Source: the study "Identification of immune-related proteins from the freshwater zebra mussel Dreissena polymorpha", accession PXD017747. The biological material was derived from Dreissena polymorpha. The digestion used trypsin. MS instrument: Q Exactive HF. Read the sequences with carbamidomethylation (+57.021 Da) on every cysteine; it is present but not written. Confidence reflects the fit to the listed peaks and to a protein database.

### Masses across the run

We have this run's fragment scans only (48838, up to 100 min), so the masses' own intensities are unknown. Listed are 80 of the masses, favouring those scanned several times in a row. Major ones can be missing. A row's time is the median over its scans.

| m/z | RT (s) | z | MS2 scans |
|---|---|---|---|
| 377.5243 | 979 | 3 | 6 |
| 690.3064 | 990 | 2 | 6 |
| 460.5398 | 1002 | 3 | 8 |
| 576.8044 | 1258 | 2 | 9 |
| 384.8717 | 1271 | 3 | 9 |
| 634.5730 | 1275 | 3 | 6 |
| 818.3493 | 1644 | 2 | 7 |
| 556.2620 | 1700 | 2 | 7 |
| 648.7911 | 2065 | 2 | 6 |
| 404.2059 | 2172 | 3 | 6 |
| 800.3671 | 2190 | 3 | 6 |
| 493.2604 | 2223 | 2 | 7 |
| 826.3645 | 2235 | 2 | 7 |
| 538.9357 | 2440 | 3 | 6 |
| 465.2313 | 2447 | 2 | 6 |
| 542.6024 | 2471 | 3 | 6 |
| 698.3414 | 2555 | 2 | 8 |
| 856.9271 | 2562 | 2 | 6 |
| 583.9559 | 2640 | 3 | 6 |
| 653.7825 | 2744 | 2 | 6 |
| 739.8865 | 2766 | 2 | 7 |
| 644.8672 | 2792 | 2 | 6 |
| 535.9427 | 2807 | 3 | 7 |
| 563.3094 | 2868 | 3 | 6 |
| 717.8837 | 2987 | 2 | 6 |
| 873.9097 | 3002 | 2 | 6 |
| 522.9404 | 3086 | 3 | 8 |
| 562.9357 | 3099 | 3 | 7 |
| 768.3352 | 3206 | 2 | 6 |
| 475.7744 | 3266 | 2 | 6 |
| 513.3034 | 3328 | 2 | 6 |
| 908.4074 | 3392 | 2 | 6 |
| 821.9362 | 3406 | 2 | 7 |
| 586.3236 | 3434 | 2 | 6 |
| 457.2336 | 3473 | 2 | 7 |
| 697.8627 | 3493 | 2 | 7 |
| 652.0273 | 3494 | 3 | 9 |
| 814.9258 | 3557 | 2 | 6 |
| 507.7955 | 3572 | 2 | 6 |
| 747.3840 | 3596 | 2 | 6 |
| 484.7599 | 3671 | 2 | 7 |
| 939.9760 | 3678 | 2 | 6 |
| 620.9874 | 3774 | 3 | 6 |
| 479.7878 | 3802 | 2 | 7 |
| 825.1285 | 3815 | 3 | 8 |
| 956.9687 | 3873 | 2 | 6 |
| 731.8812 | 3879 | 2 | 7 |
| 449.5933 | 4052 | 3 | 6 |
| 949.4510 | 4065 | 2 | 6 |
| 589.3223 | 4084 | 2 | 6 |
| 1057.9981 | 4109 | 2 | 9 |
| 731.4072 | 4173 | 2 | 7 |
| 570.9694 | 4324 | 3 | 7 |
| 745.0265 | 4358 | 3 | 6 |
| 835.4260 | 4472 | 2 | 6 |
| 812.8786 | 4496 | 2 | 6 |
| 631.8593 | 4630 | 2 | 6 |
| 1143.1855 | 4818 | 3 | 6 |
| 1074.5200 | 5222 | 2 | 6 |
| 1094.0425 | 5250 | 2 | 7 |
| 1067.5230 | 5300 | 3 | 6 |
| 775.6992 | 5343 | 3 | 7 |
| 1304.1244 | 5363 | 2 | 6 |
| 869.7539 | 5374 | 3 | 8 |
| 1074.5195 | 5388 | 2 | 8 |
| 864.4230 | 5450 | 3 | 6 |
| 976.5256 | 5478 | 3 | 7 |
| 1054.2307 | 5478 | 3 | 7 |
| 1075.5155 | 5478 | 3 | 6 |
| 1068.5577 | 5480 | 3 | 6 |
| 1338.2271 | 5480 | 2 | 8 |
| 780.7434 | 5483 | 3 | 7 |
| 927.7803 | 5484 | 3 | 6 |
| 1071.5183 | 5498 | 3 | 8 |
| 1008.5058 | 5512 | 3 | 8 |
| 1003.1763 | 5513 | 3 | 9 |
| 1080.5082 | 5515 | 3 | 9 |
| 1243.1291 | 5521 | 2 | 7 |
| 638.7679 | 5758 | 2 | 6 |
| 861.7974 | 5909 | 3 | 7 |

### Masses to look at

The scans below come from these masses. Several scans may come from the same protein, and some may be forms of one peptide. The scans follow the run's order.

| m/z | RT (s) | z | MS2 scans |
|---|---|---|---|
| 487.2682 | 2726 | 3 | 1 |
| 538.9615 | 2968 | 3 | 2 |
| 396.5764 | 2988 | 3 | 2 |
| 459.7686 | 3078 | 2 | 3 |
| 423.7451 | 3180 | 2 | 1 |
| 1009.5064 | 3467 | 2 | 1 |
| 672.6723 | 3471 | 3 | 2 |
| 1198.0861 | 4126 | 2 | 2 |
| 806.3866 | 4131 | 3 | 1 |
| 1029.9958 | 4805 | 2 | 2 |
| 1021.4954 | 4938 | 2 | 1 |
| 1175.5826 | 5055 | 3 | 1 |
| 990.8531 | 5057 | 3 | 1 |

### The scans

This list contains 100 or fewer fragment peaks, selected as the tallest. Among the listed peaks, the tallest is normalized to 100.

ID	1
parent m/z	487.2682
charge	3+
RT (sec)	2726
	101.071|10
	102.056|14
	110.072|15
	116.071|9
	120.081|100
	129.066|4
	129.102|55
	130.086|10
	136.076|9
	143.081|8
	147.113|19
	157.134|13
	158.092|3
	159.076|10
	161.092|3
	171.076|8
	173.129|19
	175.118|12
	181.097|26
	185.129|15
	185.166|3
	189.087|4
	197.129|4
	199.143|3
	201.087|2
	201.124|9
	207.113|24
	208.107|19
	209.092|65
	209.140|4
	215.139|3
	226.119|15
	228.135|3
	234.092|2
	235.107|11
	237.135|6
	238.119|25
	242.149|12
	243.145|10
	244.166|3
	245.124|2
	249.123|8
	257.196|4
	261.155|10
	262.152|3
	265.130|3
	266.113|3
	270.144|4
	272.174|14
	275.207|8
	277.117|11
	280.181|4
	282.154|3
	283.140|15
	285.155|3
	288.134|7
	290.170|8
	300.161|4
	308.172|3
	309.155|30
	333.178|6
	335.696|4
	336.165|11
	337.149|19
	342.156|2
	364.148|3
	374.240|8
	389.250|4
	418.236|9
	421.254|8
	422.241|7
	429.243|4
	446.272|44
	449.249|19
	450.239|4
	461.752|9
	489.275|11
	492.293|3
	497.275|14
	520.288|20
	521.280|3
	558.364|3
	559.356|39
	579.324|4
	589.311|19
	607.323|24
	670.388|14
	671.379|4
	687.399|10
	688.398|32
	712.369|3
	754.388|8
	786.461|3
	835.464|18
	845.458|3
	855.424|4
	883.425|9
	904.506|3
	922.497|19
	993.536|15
Candidates, best first:
1. QPGAIASFEIGNKK 0.85
2. QPGALASFEIGNKK 0.15
Source protein: Choice-of-anchor I domain-containing protein (DPMN_115196, A0A9D4KM07)
Peaks accounted for under the best match: 101.07 [a1], 102.06 [immonium E], 120.08 [immonium F], 129.07 [internal GA], 129.10 [y1-H2O], 130.09 [y1-NH3], 147.11 [y1], 157.13 [internal AI-CO], 159.08 [internal AS], 185.13 [internal AI], 207.11 [internal SF-CO], 208.11 [b2-H2O], 209.09 [b2-NH3], 226.12 [b2], 235.11 [internal SF], 242.15 [internal GAI], 243.15 [internal NK], 249.12 [internal FE-CO], 257.20 [y2-H2O], 265.13 [b3-H2O], 266.11 [b3-NH3], 275.21 [y2], 277.12 [internal FE], 280.18 [y5++], 283.14 [b3], 285.16 [internal IGN], 335.70 [y6-H2O++], 336.17 [b4-H2O], 337.15 [b4-NH3], 364.15 [internal SFE], 389.25 [y3], 418.24 [y7++], 429.24 [y4-NH3], 446.27 [y4], 449.25 [b5-H2O], 450.24 [b5-NH3], 461.75 [y8++], 497.28 [y9++], 520.29 [b6-H2O], 559.36 [y5], 607.32 [b7-H2O], 670.39 [y6-H2O], 688.40 [y6], 754.39 [b8-H2O], 835.46 [y7], 883.43 [b9-H2O], 922.50 [y8], 993.54 [y9]

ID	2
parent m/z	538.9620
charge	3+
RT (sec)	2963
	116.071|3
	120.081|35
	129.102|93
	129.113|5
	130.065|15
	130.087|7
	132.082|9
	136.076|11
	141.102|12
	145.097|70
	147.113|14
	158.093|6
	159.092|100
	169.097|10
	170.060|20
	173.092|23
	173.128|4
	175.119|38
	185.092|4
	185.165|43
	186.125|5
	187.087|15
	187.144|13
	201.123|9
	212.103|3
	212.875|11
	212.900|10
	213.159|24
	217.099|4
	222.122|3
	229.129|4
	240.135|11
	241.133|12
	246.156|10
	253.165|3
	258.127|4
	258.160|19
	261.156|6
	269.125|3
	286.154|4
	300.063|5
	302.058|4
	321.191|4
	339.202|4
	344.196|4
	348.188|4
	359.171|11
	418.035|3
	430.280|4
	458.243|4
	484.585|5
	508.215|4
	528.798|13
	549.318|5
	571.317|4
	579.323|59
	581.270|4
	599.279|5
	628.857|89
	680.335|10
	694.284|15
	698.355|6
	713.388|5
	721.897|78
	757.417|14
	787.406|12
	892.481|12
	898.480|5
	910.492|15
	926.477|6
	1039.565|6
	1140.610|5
Candidates, best first:
1. TAWVTLRENNAIAR 0.99
Source protein: Choice-of-anchor I domain-containing protein (DPMN_115196, A0A9D4KM07)
Peaks accounted for: 129.11 [immonium R], 145.10 [a2], 158.09 [y1-NH3], 159.09 [immonium W], 173.09 [b2], 173.13 [internal VT-CO], 175.12 [y1], 201.12 [internal VT], 229.13 [y2-NH3], 246.16 [y2], 258.16 [internal WV-CO], 286.15 [internal WV], 359.17 [b3], 430.28 [y4], 458.24 [b4], 528.80 [y9++], 579.32 [y10++], 628.86 [y11++], 713.39 [y12-NH3++], 721.90 [y12++], 757.42 [y13++], 787.41 [y7], 926.48 [y8-NH3], 1039.57 [y9-NH3], 1140.61 [y10-NH3]

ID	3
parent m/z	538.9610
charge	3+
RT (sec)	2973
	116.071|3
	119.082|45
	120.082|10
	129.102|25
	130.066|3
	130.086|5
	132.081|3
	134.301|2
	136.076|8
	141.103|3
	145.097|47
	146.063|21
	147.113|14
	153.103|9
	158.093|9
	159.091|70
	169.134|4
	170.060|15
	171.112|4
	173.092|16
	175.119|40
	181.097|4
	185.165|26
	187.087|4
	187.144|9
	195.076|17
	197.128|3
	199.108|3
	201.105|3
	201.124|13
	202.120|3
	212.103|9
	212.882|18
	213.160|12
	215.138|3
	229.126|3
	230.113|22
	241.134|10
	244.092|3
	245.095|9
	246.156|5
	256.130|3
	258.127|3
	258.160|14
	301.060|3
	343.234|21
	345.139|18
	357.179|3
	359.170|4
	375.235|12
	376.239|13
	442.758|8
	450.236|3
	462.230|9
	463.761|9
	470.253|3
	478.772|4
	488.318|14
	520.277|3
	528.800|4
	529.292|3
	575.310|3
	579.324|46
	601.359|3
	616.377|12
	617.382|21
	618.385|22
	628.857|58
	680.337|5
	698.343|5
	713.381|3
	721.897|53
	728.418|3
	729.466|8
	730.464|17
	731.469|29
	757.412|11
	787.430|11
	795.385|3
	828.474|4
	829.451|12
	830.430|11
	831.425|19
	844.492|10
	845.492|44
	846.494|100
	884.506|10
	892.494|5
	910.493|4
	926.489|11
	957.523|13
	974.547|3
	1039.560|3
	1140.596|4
Same precursor as scan 2 and at about the same time. Shared peaks include scan 2's b3, y1, y2, y9++, y10++, y11++, y12++ and y13++.
Candidates, best first:
1. TAWVTLRENNAIAR 0.99
Source protein: Choice-of-anchor I domain-containing protein (DPMN_115196, A0A9D4KM07)
Peaks accounted for: 145.10 [a2], 158.09 [y1-NH3], 159.09 [immonium W], 173.09 [b2], 175.12 [y1], 229.13 [y2-NH3], 246.16 [y2], 359.17 [b3], 470.25 [b8-H2O++], 528.80 [y9++], 579.32 [y10++], 628.86 [y11++], 713.38 [y12-NH3++], 721.90 [y12++], 757.41 [y13++], 828.47 [b7], 957.52 [b8], 1039.56 [y9-NH3]

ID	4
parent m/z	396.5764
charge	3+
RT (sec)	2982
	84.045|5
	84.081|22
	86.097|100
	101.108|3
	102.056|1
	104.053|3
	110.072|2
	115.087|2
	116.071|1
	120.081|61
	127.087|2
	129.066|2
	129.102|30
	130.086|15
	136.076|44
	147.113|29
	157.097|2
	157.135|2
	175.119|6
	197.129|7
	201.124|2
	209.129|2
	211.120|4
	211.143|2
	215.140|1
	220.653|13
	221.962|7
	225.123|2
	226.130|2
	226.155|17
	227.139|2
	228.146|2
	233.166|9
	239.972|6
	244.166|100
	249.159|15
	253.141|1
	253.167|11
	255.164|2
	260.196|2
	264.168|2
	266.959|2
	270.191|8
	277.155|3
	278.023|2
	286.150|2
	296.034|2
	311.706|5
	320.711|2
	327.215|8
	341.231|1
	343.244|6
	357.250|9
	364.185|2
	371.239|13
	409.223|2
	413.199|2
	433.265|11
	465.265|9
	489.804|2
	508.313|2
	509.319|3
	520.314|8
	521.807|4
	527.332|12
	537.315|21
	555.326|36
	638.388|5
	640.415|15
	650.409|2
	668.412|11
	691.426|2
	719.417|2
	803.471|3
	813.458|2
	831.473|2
Candidates, best first:
1. IRTPSLYIPK 0.99
Source protein: Choice-of-anchor I domain-containing protein (DPMN_115196, A0A9D4KM07)
Peaks accounted for: 84.08 [immonium K-NH3], 86.10 [immonium L/I], 101.11 [immonium K], 127.09 [b2-NH3++], 129.10 [y1-H2O], 130.09 [y1-NH3], 136.08 [immonium Y], 147.11 [y1], 201.12 [internal SL], 211.14 [internal IP], 226.16 [y2-H2O], 227.14 [y2-NH3], 244.17 [y2], 249.16 [internal LY-CO], 253.17 [b2-NH3], 270.19 [b2], 277.16 [internal LY], 343.24 [a3], 357.25 [y3], 364.19 [internal SLY], 371.24 [b3], 520.31 [y4], 527.33 [a5], 537.32 [b5-H2O], 555.33 [b5], 640.42 [a6], 668.41 [b6], 813.46 [b7-H2O], 831.47 [b7]

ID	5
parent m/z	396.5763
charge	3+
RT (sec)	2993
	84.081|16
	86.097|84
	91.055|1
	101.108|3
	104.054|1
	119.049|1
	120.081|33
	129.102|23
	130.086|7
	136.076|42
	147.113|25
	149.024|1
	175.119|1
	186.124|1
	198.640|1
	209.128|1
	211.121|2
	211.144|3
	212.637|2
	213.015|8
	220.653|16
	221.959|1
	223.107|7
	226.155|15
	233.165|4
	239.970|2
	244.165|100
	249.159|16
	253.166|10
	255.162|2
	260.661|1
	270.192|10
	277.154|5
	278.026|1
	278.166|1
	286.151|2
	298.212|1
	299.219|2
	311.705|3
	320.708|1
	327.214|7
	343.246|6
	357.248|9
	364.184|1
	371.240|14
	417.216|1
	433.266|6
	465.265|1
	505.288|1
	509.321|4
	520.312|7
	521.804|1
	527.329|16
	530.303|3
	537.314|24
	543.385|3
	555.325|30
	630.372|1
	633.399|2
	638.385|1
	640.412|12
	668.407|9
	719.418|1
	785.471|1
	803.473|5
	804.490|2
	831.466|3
Same precursor as scan 4 and at about the same time. Shared peaks include scan 4's b3, b5, b6, b7, y1, y2, y3 and y4.
Candidates, best first:
1. IRTPSLYIPK 0.99
Source protein: Choice-of-anchor I domain-containing protein (DPMN_115196, A0A9D4KM07)
Peaks accounted for: 84.08 [immonium K-NH3], 86.10 [immonium L/I], 101.11 [immonium K], 129.10 [y1-H2O], 130.09 [y1-NH3], 136.08 [immonium Y], 147.11 [y1], 186.12 [b3++], 211.14 [internal IP], 226.16 [y2-H2O], 244.17 [y2], 249.16 [internal LY-CO], 253.17 [b2-NH3], 260.66 [y4++], 270.19 [b2], 277.15 [internal LY], 278.17 [b5++], 343.25 [a3], 357.25 [y3], 364.18 [internal SLY], 371.24 [b3], 520.31 [y4], 527.33 [a5], 537.31 [b5-H2O], 555.33 [b5], 633.40 [y5], 640.41 [a6], 668.41 [b6], 803.47 [a7], 831.47 [b7]

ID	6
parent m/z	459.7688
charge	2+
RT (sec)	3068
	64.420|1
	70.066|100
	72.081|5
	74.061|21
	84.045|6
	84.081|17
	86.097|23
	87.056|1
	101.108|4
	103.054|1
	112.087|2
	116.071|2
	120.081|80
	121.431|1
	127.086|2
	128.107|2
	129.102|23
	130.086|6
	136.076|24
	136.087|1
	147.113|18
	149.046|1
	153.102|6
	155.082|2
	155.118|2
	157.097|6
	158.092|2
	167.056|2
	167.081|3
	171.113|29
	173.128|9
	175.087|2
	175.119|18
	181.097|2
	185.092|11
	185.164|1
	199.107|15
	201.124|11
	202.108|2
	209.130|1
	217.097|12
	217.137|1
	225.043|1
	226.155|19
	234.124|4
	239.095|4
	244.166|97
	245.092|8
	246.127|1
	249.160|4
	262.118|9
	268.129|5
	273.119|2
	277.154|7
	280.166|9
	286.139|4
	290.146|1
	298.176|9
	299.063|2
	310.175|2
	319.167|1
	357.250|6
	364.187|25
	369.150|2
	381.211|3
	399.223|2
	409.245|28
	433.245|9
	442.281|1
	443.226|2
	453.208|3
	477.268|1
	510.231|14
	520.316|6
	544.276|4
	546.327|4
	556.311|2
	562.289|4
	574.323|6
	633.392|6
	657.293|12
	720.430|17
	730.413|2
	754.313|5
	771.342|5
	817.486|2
Against scan 5, this peptide measures about 269.18 Da lighter. The peaks in common include that scan's y1, y2, y3, y4 and y5. Moved by the same mass: that scan's b5 to 286.14 (b3 here), b6 to 399.22 (b4 here), b7 to 562.29 (b5 here).
Candidates, best first:
1. TPSLYIPK 0.99
Source protein: Choice-of-anchor I domain-containing protein (DPMN_115196, A0A9D4KM07)
Peaks accounted for: 70.07 [immonium P], 74.06 [a1], 84.08 [immonium K-NH3], 86.10 [immonium L/I], 101.11 [immonium K], 129.10 [y1-H2O], 130.09 [y1-NH3], 136.08 [immonium Y], 147.11 [y1], 157.10 [internal PS-CO], 167.08 [internal PS-H2O], 171.11 [a2], 173.13 [internal SL-CO], 181.10 [b2-H2O], 185.09 [internal PS], 199.11 [b2], 201.12 [internal SL], 226.16 [y2-H2O], 244.17 [y2], 249.16 [internal LY-CO], 268.13 [b3-H2O], 277.15 [internal LY], 280.17 [internal PSL-H2O], 286.14 [b3], 298.18 [internal PSL], 357.25 [y3], 364.19 [internal SLY], 381.21 [b4-H2O], 399.22 [b4], 409.25 [y7++], 477.27 [internal SLYI], 520.32 [y4], 544.28 [b5-H2O], 562.29 [b5], 574.32 [internal PSLYI], 633.39 [y5], 720.43 [y6], 817.49 [y7]

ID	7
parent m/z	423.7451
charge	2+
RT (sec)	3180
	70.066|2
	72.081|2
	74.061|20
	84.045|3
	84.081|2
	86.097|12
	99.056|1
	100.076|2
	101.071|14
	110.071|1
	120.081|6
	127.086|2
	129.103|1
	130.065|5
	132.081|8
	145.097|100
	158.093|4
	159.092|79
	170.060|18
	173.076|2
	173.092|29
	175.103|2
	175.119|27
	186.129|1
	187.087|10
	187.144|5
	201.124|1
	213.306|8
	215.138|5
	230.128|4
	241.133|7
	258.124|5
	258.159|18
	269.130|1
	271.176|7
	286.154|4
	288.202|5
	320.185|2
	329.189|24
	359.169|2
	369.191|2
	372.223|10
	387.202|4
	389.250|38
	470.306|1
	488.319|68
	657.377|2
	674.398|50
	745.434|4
Relative to scan 3, the neutral mass is about 768.39 Da lighter. The peaks in common include that scan's b2, b3 and y1.
Candidates, best first:
1. TAWVTLR 0.99
Source protein: Choice-of-anchor I domain-containing protein (DPMN_115196, A0A9D4KM07)
Peaks accounted for: 72.08 [immonium V], 74.06 [a1], 86.10 [immonium L/I], 145.10 [a2], 158.09 [y1-NH3], 159.09 [immonium W], 173.09 [b2], 175.12 [y1], 187.14 [internal TL-CO], 201.12 [internal VT], 215.14 [internal TL], 230.13 [internal AW-CO], 258.12 [internal AW], 258.16 [internal WV-CO], 271.18 [y2-NH3], 286.15 [internal WV], 288.20 [y2], 329.19 [y5-NH3++], 359.17 [b3], 369.19 [internal WVT-H2O], 372.22 [y3-NH3], 387.20 [internal WVT], 389.25 [y3], 470.31 [y4-H2O], 488.32 [y4], 657.38 [y5-NH3], 674.40 [y5], 745.43 [y6]

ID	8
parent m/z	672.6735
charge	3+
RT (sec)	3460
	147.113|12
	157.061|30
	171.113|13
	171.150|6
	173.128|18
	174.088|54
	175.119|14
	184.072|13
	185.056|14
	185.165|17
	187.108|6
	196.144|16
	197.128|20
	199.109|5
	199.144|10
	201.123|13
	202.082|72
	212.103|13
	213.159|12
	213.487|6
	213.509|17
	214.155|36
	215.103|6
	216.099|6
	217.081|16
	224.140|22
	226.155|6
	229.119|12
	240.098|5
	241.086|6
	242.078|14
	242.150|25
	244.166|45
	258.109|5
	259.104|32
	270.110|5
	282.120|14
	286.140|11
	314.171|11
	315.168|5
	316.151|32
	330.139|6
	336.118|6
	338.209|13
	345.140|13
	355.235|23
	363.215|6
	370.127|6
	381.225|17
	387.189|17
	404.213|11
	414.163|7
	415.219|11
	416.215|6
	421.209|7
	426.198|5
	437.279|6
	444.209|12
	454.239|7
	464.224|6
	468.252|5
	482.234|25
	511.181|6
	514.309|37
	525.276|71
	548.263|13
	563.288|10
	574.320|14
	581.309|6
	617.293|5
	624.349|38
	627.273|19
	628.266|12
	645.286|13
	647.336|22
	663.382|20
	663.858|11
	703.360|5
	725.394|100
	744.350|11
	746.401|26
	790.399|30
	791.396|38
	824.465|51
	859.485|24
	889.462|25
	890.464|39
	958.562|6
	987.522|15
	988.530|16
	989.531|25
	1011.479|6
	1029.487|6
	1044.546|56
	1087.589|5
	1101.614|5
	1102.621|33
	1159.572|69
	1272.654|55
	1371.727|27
Candidates, best first:
1. NSGATDVVLDGYVTVGSHPK 0.99
Source protein: Choice-of-anchor I domain-containing protein (DPMN_115196, A0A9D4KM07)
Peaks accounted for: 147.11 [y1], 171.15 [internal VV-CO], 173.13 [internal VT-CO], 174.09 [a2], 184.07 [b2-H2O], 185.06 [b2-NH3], 185.17 [internal VL-CO], 187.11 [internal DV-CO], 199.14 [internal VV], 201.12 [internal VT], 202.08 [b2], 213.16 [internal VL], 215.10 [internal DV], 216.10 [internal SGA], 217.08 [internal TD], 226.16 [y2-H2O], 229.12 [internal LD], 242.08 [b3-NH3], 244.17 [y2], 259.10 [b3], 282.12 [internal GSH], 286.14 [internal LDG], 314.17 [internal DVV], 316.15 [internal TDV], 330.14 [b4], 336.12 [internal DGY], 345.14 [internal GATD], 363.22 [y3-H2O], 381.23 [y3], 387.19 [internal ATDV], 414.16 [b5-NH3], 415.22 [internal TDVV], 421.21 [internal GYVT], 468.25 [y4], 525.28 [y5], 617.29 [a7], 624.35 [y6], 627.27 [b7-H2O], 628.27 [b7-NH3], 645.29 [b7], 725.39 [y7], 744.35 [b8], 824.47 [y8], 987.52 [y9], 988.53 [y9 M+1], 1011.48 [b11-H2O], 1029.49 [b11], 1044.55 [y10], 1159.57 [y11], 1272.65 [y12], 1371.73 [y13]

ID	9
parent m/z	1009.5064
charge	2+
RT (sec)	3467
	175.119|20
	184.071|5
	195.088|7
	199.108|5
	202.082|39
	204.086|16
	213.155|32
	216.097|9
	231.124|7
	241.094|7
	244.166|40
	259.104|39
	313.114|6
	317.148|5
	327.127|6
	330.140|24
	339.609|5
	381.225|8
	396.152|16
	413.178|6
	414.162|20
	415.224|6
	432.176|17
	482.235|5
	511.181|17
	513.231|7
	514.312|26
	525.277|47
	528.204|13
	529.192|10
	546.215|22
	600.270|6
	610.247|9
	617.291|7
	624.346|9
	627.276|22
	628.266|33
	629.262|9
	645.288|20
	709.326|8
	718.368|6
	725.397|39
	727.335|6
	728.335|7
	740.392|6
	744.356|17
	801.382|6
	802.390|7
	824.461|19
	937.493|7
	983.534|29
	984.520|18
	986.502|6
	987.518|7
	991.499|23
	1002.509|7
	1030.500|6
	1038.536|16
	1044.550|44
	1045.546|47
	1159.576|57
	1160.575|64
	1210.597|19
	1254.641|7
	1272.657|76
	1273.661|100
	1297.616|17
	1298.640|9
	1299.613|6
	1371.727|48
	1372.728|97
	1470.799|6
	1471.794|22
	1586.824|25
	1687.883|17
Candidates, best first:
1. NSGATDVVLDGYVTVGSHPK isolated at M+2 0.99
Source protein: Choice-of-anchor I domain-containing protein (DPMN_115196, A0A9D4KM07)
Peaks accounted for: 184.07 [b2-H2O], 202.08 [b2], 216.10 [internal SGA], 241.09 [b3-H2O], 244.17 [y2], 259.10 [b3], 313.11 [b4-NH3], 317.15 [internal SGAT], 330.14 [b4], 381.23 [y3], 413.18 [b5-H2O], 414.16 [b5-NH3], 525.28 [y5], 528.20 [b6-H2O], 529.19 [b6-NH3], 546.22 [b6], 617.29 [a7], 624.35 [y6], 627.28 [b7-H2O], 628.27 [b7-NH3], 645.29 [b7], 725.40 [y7], 727.34 [b8-NH3], 728.34 [b8-NH3 M+1], 744.36 [b8], 824.46 [y8], 987.52 [y9], 1044.55 [y10], 1045.55 [y10 M+1], 1159.58 [y11], 1160.58 [y11 M+1], 1254.64 [y12-H2O], 1272.66 [y12], 1273.66 [y12 M+1], 1371.73 [y13], 1372.73 [y13 M+1], 1470.80 [y14], 1471.79 [y14 M+1]

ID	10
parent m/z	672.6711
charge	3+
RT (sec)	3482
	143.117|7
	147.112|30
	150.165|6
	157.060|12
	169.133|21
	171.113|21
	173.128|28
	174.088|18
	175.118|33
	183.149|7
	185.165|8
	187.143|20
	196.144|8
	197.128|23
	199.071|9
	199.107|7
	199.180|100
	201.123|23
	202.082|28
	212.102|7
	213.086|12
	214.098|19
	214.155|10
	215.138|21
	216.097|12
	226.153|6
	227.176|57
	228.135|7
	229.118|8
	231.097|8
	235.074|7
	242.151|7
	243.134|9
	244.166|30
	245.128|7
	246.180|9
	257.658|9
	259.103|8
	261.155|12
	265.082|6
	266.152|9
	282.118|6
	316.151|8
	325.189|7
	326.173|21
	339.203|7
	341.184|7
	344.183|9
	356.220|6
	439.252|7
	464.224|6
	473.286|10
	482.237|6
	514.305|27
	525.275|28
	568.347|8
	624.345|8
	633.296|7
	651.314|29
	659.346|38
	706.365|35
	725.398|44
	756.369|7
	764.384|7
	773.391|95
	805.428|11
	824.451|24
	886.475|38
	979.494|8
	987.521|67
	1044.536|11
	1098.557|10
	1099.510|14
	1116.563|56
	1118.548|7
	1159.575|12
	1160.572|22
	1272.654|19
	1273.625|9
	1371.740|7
The same precursor as scan 8 and at about the same time. Shared peaks include that scan's y6, y7, y8, y9, y10, y11, y12 and y13.
Candidates, best first:
1. NSGATDVVLDGYVTVGSHPK 0.99
Source protein: Choice-of-anchor I domain-containing protein (DPMN_115196, A0A9D4KM07)
Peaks accounted for: 147.11 [y1], 174.09 [a2], 202.08 [b2], 216.10 [internal SGA], 226.15 [y2-H2O], 244.17 [y2], 259.10 [b3], 282.12 [internal GSH], 316.15 [internal TDV], 525.28 [y5], 624.35 [y6], 725.40 [y7], 824.45 [y8], 987.52 [y9], 1044.54 [y10], 1159.58 [y11], 1272.65 [y12], 1273.63 [b13-H2O], 1371.74 [y13]

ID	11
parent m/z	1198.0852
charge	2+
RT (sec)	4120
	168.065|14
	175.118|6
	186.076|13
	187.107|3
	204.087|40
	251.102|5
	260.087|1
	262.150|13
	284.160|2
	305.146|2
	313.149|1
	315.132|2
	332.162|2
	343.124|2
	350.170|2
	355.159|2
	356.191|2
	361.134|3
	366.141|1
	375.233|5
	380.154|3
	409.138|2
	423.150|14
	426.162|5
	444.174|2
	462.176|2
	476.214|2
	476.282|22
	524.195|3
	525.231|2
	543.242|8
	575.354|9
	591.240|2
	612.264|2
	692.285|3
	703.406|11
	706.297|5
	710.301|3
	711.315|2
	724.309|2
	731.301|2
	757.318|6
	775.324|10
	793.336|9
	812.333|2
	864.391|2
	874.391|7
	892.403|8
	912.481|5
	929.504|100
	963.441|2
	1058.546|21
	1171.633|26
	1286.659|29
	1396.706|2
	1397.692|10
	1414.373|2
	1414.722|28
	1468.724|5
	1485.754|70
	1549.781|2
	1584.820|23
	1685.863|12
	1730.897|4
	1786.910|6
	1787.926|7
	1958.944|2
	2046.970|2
Candidates, best first:
1. SVYSGDTTVAQDLEPEQVTISR 0.99
Source protein: Choice-of-anchor I domain-containing protein (DPMN_115196, A0A9D4KM07)
Peaks accounted for: 175.12 [y1], 187.11 [b2], 251.10 [internal YS], 260.09 [internal SGD], 262.15 [y2], 315.13 [internal AQD], 332.16 [b3-H2O], 350.17 [b3], 355.16 [internal PEQ], 361.13 [internal SGDT], 375.23 [y3], 423.15 [internal YSGD], 476.21 [b5-H2O], 476.28 [y4], 575.35 [y5], 591.24 [b6-H2O], 692.29 [b7-H2O], 703.41 [y6], 710.30 [b7], 793.34 [b8-H2O], 892.40 [b9-H2O], 912.48 [y8-NH3], 929.50 [y8], 963.44 [b10-H2O], 1058.55 [y9], 1171.63 [y10], 1286.66 [y11], 1396.71 [y12-H2O], 1397.69 [y12-NH3], 1414.72 [y12], 1468.72 [y13-NH3], 1485.75 [y13], 1584.82 [y14], 1685.86 [y15], 1786.91 [y16], 1787.93 [y16 M+1], 1958.94 [y18]

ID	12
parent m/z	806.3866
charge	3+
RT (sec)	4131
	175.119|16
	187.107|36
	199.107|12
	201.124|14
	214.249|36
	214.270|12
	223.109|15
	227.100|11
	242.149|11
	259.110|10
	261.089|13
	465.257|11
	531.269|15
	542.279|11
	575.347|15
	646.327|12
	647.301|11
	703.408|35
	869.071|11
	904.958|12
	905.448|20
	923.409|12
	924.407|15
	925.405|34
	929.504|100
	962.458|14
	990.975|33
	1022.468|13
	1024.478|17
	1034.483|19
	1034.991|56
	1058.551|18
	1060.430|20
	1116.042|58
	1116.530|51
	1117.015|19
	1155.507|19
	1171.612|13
Compared with scan 11, the neutral mass is about 21.98 Da heavier. Recurring here: that scan's b2, y1, y5, y6, y8, y9 and y10.
Candidates, best first:
1. SVYSGDTTVAQDLEPEQVTISR plus a sodium ion in place of a proton (+21.982 Da), site not determined 0.90
Source protein: Choice-of-anchor I domain-containing protein (DPMN_115196, A0A9D4KM07)
Peaks accounted for: 175.12 [y1], 187.11 [b2], 199.11 [internal EP-CO], 201.12 [internal TV], 227.10 [internal EP], 465.26 [y8++], 575.35 [y5], 703.41 [y6], 904.96 [y16++], 929.50 [y8], 962.46 [y17++], 990.98 [y18++], 1034.48 [y19++], 1058.55 [y9], 1116.04 [y20++], 1171.61 [y10]

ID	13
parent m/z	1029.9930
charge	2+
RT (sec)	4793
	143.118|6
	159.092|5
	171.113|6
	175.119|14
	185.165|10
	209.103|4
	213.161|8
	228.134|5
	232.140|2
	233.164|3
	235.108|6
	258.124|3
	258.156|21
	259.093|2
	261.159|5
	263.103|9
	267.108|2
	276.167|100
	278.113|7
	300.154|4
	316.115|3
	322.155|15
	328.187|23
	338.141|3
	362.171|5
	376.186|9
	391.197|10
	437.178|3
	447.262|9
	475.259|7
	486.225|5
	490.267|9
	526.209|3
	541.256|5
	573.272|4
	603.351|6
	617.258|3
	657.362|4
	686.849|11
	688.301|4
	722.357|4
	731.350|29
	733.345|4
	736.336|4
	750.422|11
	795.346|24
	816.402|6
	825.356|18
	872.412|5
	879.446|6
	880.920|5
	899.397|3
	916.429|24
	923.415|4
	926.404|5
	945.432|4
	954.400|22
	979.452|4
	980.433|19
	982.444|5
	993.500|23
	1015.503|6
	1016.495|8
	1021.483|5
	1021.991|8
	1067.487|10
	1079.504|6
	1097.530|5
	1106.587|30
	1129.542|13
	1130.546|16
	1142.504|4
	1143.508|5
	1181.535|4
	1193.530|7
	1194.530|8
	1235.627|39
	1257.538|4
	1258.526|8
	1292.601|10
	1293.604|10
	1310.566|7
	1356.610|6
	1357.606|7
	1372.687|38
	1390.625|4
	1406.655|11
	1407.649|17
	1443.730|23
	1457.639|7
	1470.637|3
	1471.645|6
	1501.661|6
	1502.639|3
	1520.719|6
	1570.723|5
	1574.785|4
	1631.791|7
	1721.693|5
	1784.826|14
Candidates, best first:
1. LVDFLNYNVGQPNFDM[+15.9949]R isolated at M+1 0.95
Source protein: Choice-of-anchor I domain-containing protein (DPMN_115196, A0A9D4KM07)
Peaks accounted for: 175.12 [y1], 185.17 [a2], 213.16 [b2], 258.16 [y2-CH4SO], 322.16 [y2], 328.19 [b3], 437.18 [y3], 447.26 [a4], 475.26 [b4], 731.35 [y6-CH4SO], 795.35 [y6], 916.43 [y8-CH4SO], 923.42 [y7], 980.43 [y8], 1015.50 [y9-CH4SO], 1079.50 [y9], 1129.54 [y10-CH4SO], 1130.55 [y10-CH4SO M+1], 1193.53 [y10], 1194.53 [y10 M+1], 1292.60 [y11-CH4SO], 1293.60 [y11-CH4SO M+1], 1356.61 [y11], 1357.61 [y11 M+1], 1406.66 [y12-CH4SO], 1407.65 [y12-CH4SO M+1], 1470.64 [y12], 1471.65 [y12 M+1]

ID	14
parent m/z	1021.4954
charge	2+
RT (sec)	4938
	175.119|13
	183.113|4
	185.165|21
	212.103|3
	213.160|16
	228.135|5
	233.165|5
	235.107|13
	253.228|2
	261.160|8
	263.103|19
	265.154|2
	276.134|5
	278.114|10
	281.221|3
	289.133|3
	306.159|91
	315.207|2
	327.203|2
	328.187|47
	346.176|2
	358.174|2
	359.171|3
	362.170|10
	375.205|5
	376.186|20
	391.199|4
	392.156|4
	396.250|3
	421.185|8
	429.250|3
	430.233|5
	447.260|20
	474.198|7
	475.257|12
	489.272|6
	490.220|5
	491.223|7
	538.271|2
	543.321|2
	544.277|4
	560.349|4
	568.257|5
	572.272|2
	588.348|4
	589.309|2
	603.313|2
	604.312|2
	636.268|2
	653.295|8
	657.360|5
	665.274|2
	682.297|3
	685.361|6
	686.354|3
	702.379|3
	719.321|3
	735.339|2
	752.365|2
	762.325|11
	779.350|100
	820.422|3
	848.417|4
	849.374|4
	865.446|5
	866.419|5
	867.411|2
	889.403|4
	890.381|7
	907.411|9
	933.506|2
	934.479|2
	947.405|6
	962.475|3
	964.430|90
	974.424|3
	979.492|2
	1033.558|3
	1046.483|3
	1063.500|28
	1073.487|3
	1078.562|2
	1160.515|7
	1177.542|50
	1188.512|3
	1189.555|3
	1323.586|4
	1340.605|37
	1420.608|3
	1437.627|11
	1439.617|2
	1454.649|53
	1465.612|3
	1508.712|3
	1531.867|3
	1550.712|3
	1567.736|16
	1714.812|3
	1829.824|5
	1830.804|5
Candidates, best first:
1. LVDFLNYNVGQPNFDMR 0.99
Source protein: Choice-of-anchor I domain-containing protein (DPMN_115196, A0A9D4KM07)
Peaks accounted for: 175.12 [y1], 185.17 [a2], 212.10 [internal PN], 213.16 [b2], 228.14 [internal LN], 233.17 [internal FL-CO], 235.11 [internal DF-CO], 261.16 [internal FL], 263.10 [internal DF], 278.11 [internal NY], 289.13 [y2-NH3], 306.16 [y2], 328.19 [b3], 359.17 [internal PNF], 362.17 [internal VDF], 375.21 [internal FLN], 376.19 [internal DFL], 391.20 [internal LNY], 392.16 [internal NYN], 421.19 [y3], 447.26 [a4], 474.20 [internal PNFD], 475.26 [b4], 491.22 [internal NYNV], 568.26 [y4], 665.27 [y5-NH3], 682.30 [y5], 685.36 [b6-NH3], 702.38 [b6], 719.32 [y12-NH3++], 762.33 [y6-NH3], 779.35 [y6], 848.42 [b7-NH3], 865.45 [b7], 889.40 [y7-H2O], 890.38 [y7-NH3], 907.41 [y7], 947.41 [y8-NH3], 964.43 [y8], 979.49 [b8], 1046.48 [y9-NH3], 1063.50 [y9], 1078.56 [b9], 1160.52 [y10-NH3], 1177.54 [y10], 1323.59 [y11-NH3], 1340.61 [y11], 1437.63 [y12-NH3], 1454.65 [y12], 1550.71 [y13-NH3], 1567.74 [y13], 1714.81 [y14], 1829.82 [y15]

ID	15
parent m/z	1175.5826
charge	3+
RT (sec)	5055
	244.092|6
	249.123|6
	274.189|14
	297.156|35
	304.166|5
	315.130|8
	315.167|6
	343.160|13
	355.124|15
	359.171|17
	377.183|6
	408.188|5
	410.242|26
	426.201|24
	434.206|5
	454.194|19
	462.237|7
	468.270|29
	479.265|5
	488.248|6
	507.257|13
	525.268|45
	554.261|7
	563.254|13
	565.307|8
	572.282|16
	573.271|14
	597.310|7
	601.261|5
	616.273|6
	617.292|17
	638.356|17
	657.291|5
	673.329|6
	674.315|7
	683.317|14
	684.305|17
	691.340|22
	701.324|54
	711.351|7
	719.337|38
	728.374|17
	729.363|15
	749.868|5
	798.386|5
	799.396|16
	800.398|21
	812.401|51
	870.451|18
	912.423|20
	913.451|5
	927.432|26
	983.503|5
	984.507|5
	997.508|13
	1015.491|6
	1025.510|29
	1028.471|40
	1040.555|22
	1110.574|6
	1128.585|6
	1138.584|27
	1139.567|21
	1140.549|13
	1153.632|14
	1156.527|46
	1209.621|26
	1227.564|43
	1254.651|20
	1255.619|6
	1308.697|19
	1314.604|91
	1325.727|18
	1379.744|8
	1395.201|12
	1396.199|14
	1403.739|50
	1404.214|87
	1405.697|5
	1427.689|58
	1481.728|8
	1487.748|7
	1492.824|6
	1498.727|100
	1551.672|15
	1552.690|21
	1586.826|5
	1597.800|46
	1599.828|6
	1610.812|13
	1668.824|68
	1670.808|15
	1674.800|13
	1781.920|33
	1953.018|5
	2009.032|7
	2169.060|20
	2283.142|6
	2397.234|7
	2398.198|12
Candidates, best first:
1. FTQGEGVPQAIDICGGLIAVALSAQTDTNEGHVR 0.99
Source protein: Choice-of-anchor I domain-containing protein (DPMN_115196, A0A9D4KM07)
Peaks accounted for: 244.09 [internal NE], 249.12 [b2], 274.19 [y2], 297.16 [internal PQA], 315.13 [internal QGE], 343.16 [internal GEGV], 359.17 [b3-H2O], 377.18 [b3], 410.24 [internal PQAI], 434.21 [b4], 468.27 [y4], 525.27 [internal PQAID], 563.25 [b5], 597.31 [y5], 638.36 [internal PQAIDI], 691.34 [a7], 701.32 [b7-H2O], 711.35 [y6], 719.34 [b7], 749.87 [y14++], 798.39 [b8-H2O], 799.40 [y15++], 812.40 [y7], 927.43 [y8], 1015.49 [b10], 1028.47 [y9], 1110.57 [b11-H2O], 1128.59 [b11], 1156.53 [y10], 1227.56 [y11], 1255.62 [y24++], 1314.60 [y12], 1395.20 [y27-NH3++], 1403.74 [y27++], 1427.69 [y13], 1481.73 [y29++], 1498.73 [y14], 1597.80 [y15], 1668.82 [y16], 1781.92 [y17], 2009.03 [y20], 2169.06 [y21]

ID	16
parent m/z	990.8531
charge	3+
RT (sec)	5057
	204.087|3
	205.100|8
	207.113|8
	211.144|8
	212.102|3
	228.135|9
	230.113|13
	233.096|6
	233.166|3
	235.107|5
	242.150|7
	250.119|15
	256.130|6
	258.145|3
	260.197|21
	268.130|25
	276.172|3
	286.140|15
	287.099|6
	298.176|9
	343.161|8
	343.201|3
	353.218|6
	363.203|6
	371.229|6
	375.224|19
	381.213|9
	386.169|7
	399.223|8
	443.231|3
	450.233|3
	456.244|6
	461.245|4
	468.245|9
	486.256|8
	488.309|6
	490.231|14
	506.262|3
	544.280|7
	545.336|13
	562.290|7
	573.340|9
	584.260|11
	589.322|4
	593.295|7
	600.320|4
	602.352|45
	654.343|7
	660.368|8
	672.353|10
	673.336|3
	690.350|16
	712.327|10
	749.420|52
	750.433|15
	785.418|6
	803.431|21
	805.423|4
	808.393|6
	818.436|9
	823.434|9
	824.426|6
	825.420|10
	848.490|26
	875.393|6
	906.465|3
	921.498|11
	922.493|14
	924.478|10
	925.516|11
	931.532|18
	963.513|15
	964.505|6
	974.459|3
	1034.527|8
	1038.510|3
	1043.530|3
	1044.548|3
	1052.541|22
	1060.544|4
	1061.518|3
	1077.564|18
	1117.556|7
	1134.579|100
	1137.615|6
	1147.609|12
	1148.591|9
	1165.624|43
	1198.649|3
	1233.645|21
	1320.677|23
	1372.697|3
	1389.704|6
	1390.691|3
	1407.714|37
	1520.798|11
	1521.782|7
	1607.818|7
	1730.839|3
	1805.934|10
Candidates, best first:
1. SFKPLSYTQLPTSLSSVGNDVFGGLDLK 0.99
Source protein: Choice-of-anchor I domain-containing protein (DPMN_115196, A0A9D4KM07)
Peaks accounted for: 207.11 [a2], 211.14 [internal PL], 212.10 [internal TQ-H2O], 228.14 [internal GGL], 230.11 [internal TQ], 235.11 [b2], 242.15 [internal QL], 260.20 [y2], 268.13 [internal PTS-H2O], 276.17 [internal FK], 286.14 [internal PTS], 287.10 [internal GND], 298.18 [internal PLS], 343.16 [internal GGLD], 363.20 [b3], 375.22 [y3], 386.17 [internal VGND], 399.22 [internal LPTS], 443.23 [b4-NH3], 486.26 [internal PTSLS], 488.31 [y4], 506.26 [internal YTQL], 545.34 [y5], 562.29 [internal PLSYT], 573.34 [b5], 602.35 [y6], 660.37 [b6], 690.35 [internal PLSYTQ], 749.42 [y7], 805.42 [b7-H2O], 823.43 [b7], 848.49 [y8], 906.47 [b8-H2O], 924.48 [b8], 963.51 [y9], 1034.53 [b9-H2O], 1052.54 [b9], 1077.56 [y10], 1117.56 [y11-NH3], 1134.58 [y11], 1147.61 [b10-H2O], 1148.59 [b10-NH3], 1165.62 [b10], 1233.65 [y12], 1320.68 [y13], 1389.70 [y14-H2O], 1390.69 [y14-NH3], 1407.71 [y14], 1520.80 [y15], 1607.82 [y16], 1805.93 [y18]

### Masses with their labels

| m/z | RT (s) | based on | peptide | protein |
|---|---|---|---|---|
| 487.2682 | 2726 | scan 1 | QPGAIASFEIGNKK | Choice-of-anchor I domain-containing protein (A0A9D4KM07) |
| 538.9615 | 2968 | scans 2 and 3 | TAWVTLRENNAIAR | Choice-of-anchor I domain-containing protein (A0A9D4KM07) |
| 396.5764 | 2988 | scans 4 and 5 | IRTPSLYIPK | Choice-of-anchor I domain-containing protein (A0A9D4KM07) |
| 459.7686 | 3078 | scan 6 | TPSLYIPK | Choice-of-anchor I domain-containing protein (A0A9D4KM07) |
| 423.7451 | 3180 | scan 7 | TAWVTLR | Choice-of-anchor I domain-containing protein (A0A9D4KM07) |
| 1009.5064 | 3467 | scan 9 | NSGATDVVLDGYVTVGSHPK isolated at M+2 | Choice-of-anchor I domain-containing protein (A0A9D4KM07) |
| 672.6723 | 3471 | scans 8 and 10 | NSGATDVVLDGYVTVGSHPK | Choice-of-anchor I domain-containing protein (A0A9D4KM07) |
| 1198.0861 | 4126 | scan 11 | SVYSGDTTVAQDLEPEQVTISR | Choice-of-anchor I domain-containing protein (A0A9D4KM07) |
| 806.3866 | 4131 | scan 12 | SVYSGDTTVAQDLEPEQVTISR and a sodium ion in place of a proton (+21.982 Da), position not fixed by the fragments | Choice-of-anchor I domain-containing protein (A0A9D4KM07) |
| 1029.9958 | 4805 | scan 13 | LVDFLNYNVGQPNFDM[+15.9949]R isolated at M+1 | Choice-of-anchor I domain-containing protein (A0A9D4KM07) |
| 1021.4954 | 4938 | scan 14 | LVDFLNYNVGQPNFDMR | Choice-of-anchor I domain-containing protein (A0A9D4KM07) |
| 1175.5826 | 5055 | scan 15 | FTQGEGVPQAIDICGGLIAVALSAQTDTNEGHVR | Choice-of-anchor I domain-containing protein (A0A9D4KM07) |
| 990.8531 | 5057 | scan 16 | SFKPLSYTQLPTSLSSVGNDVFGGLDLK | Choice-of-anchor I domain-containing protein (A0A9D4KM07) |

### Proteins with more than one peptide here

- Scans 1, 2, 3, 4, 5, 6, 7, 8, 9, 10, 11, 12, 13, 14, 15 and 16: 10 peptides of Choice-of-anchor I domain-containing protein (DPMN_115196, A0A9D4KM07). These scans cover residues 25-52, 95-128, 136-155, 204-252, 256-269 and 315-328 of its 575 residues.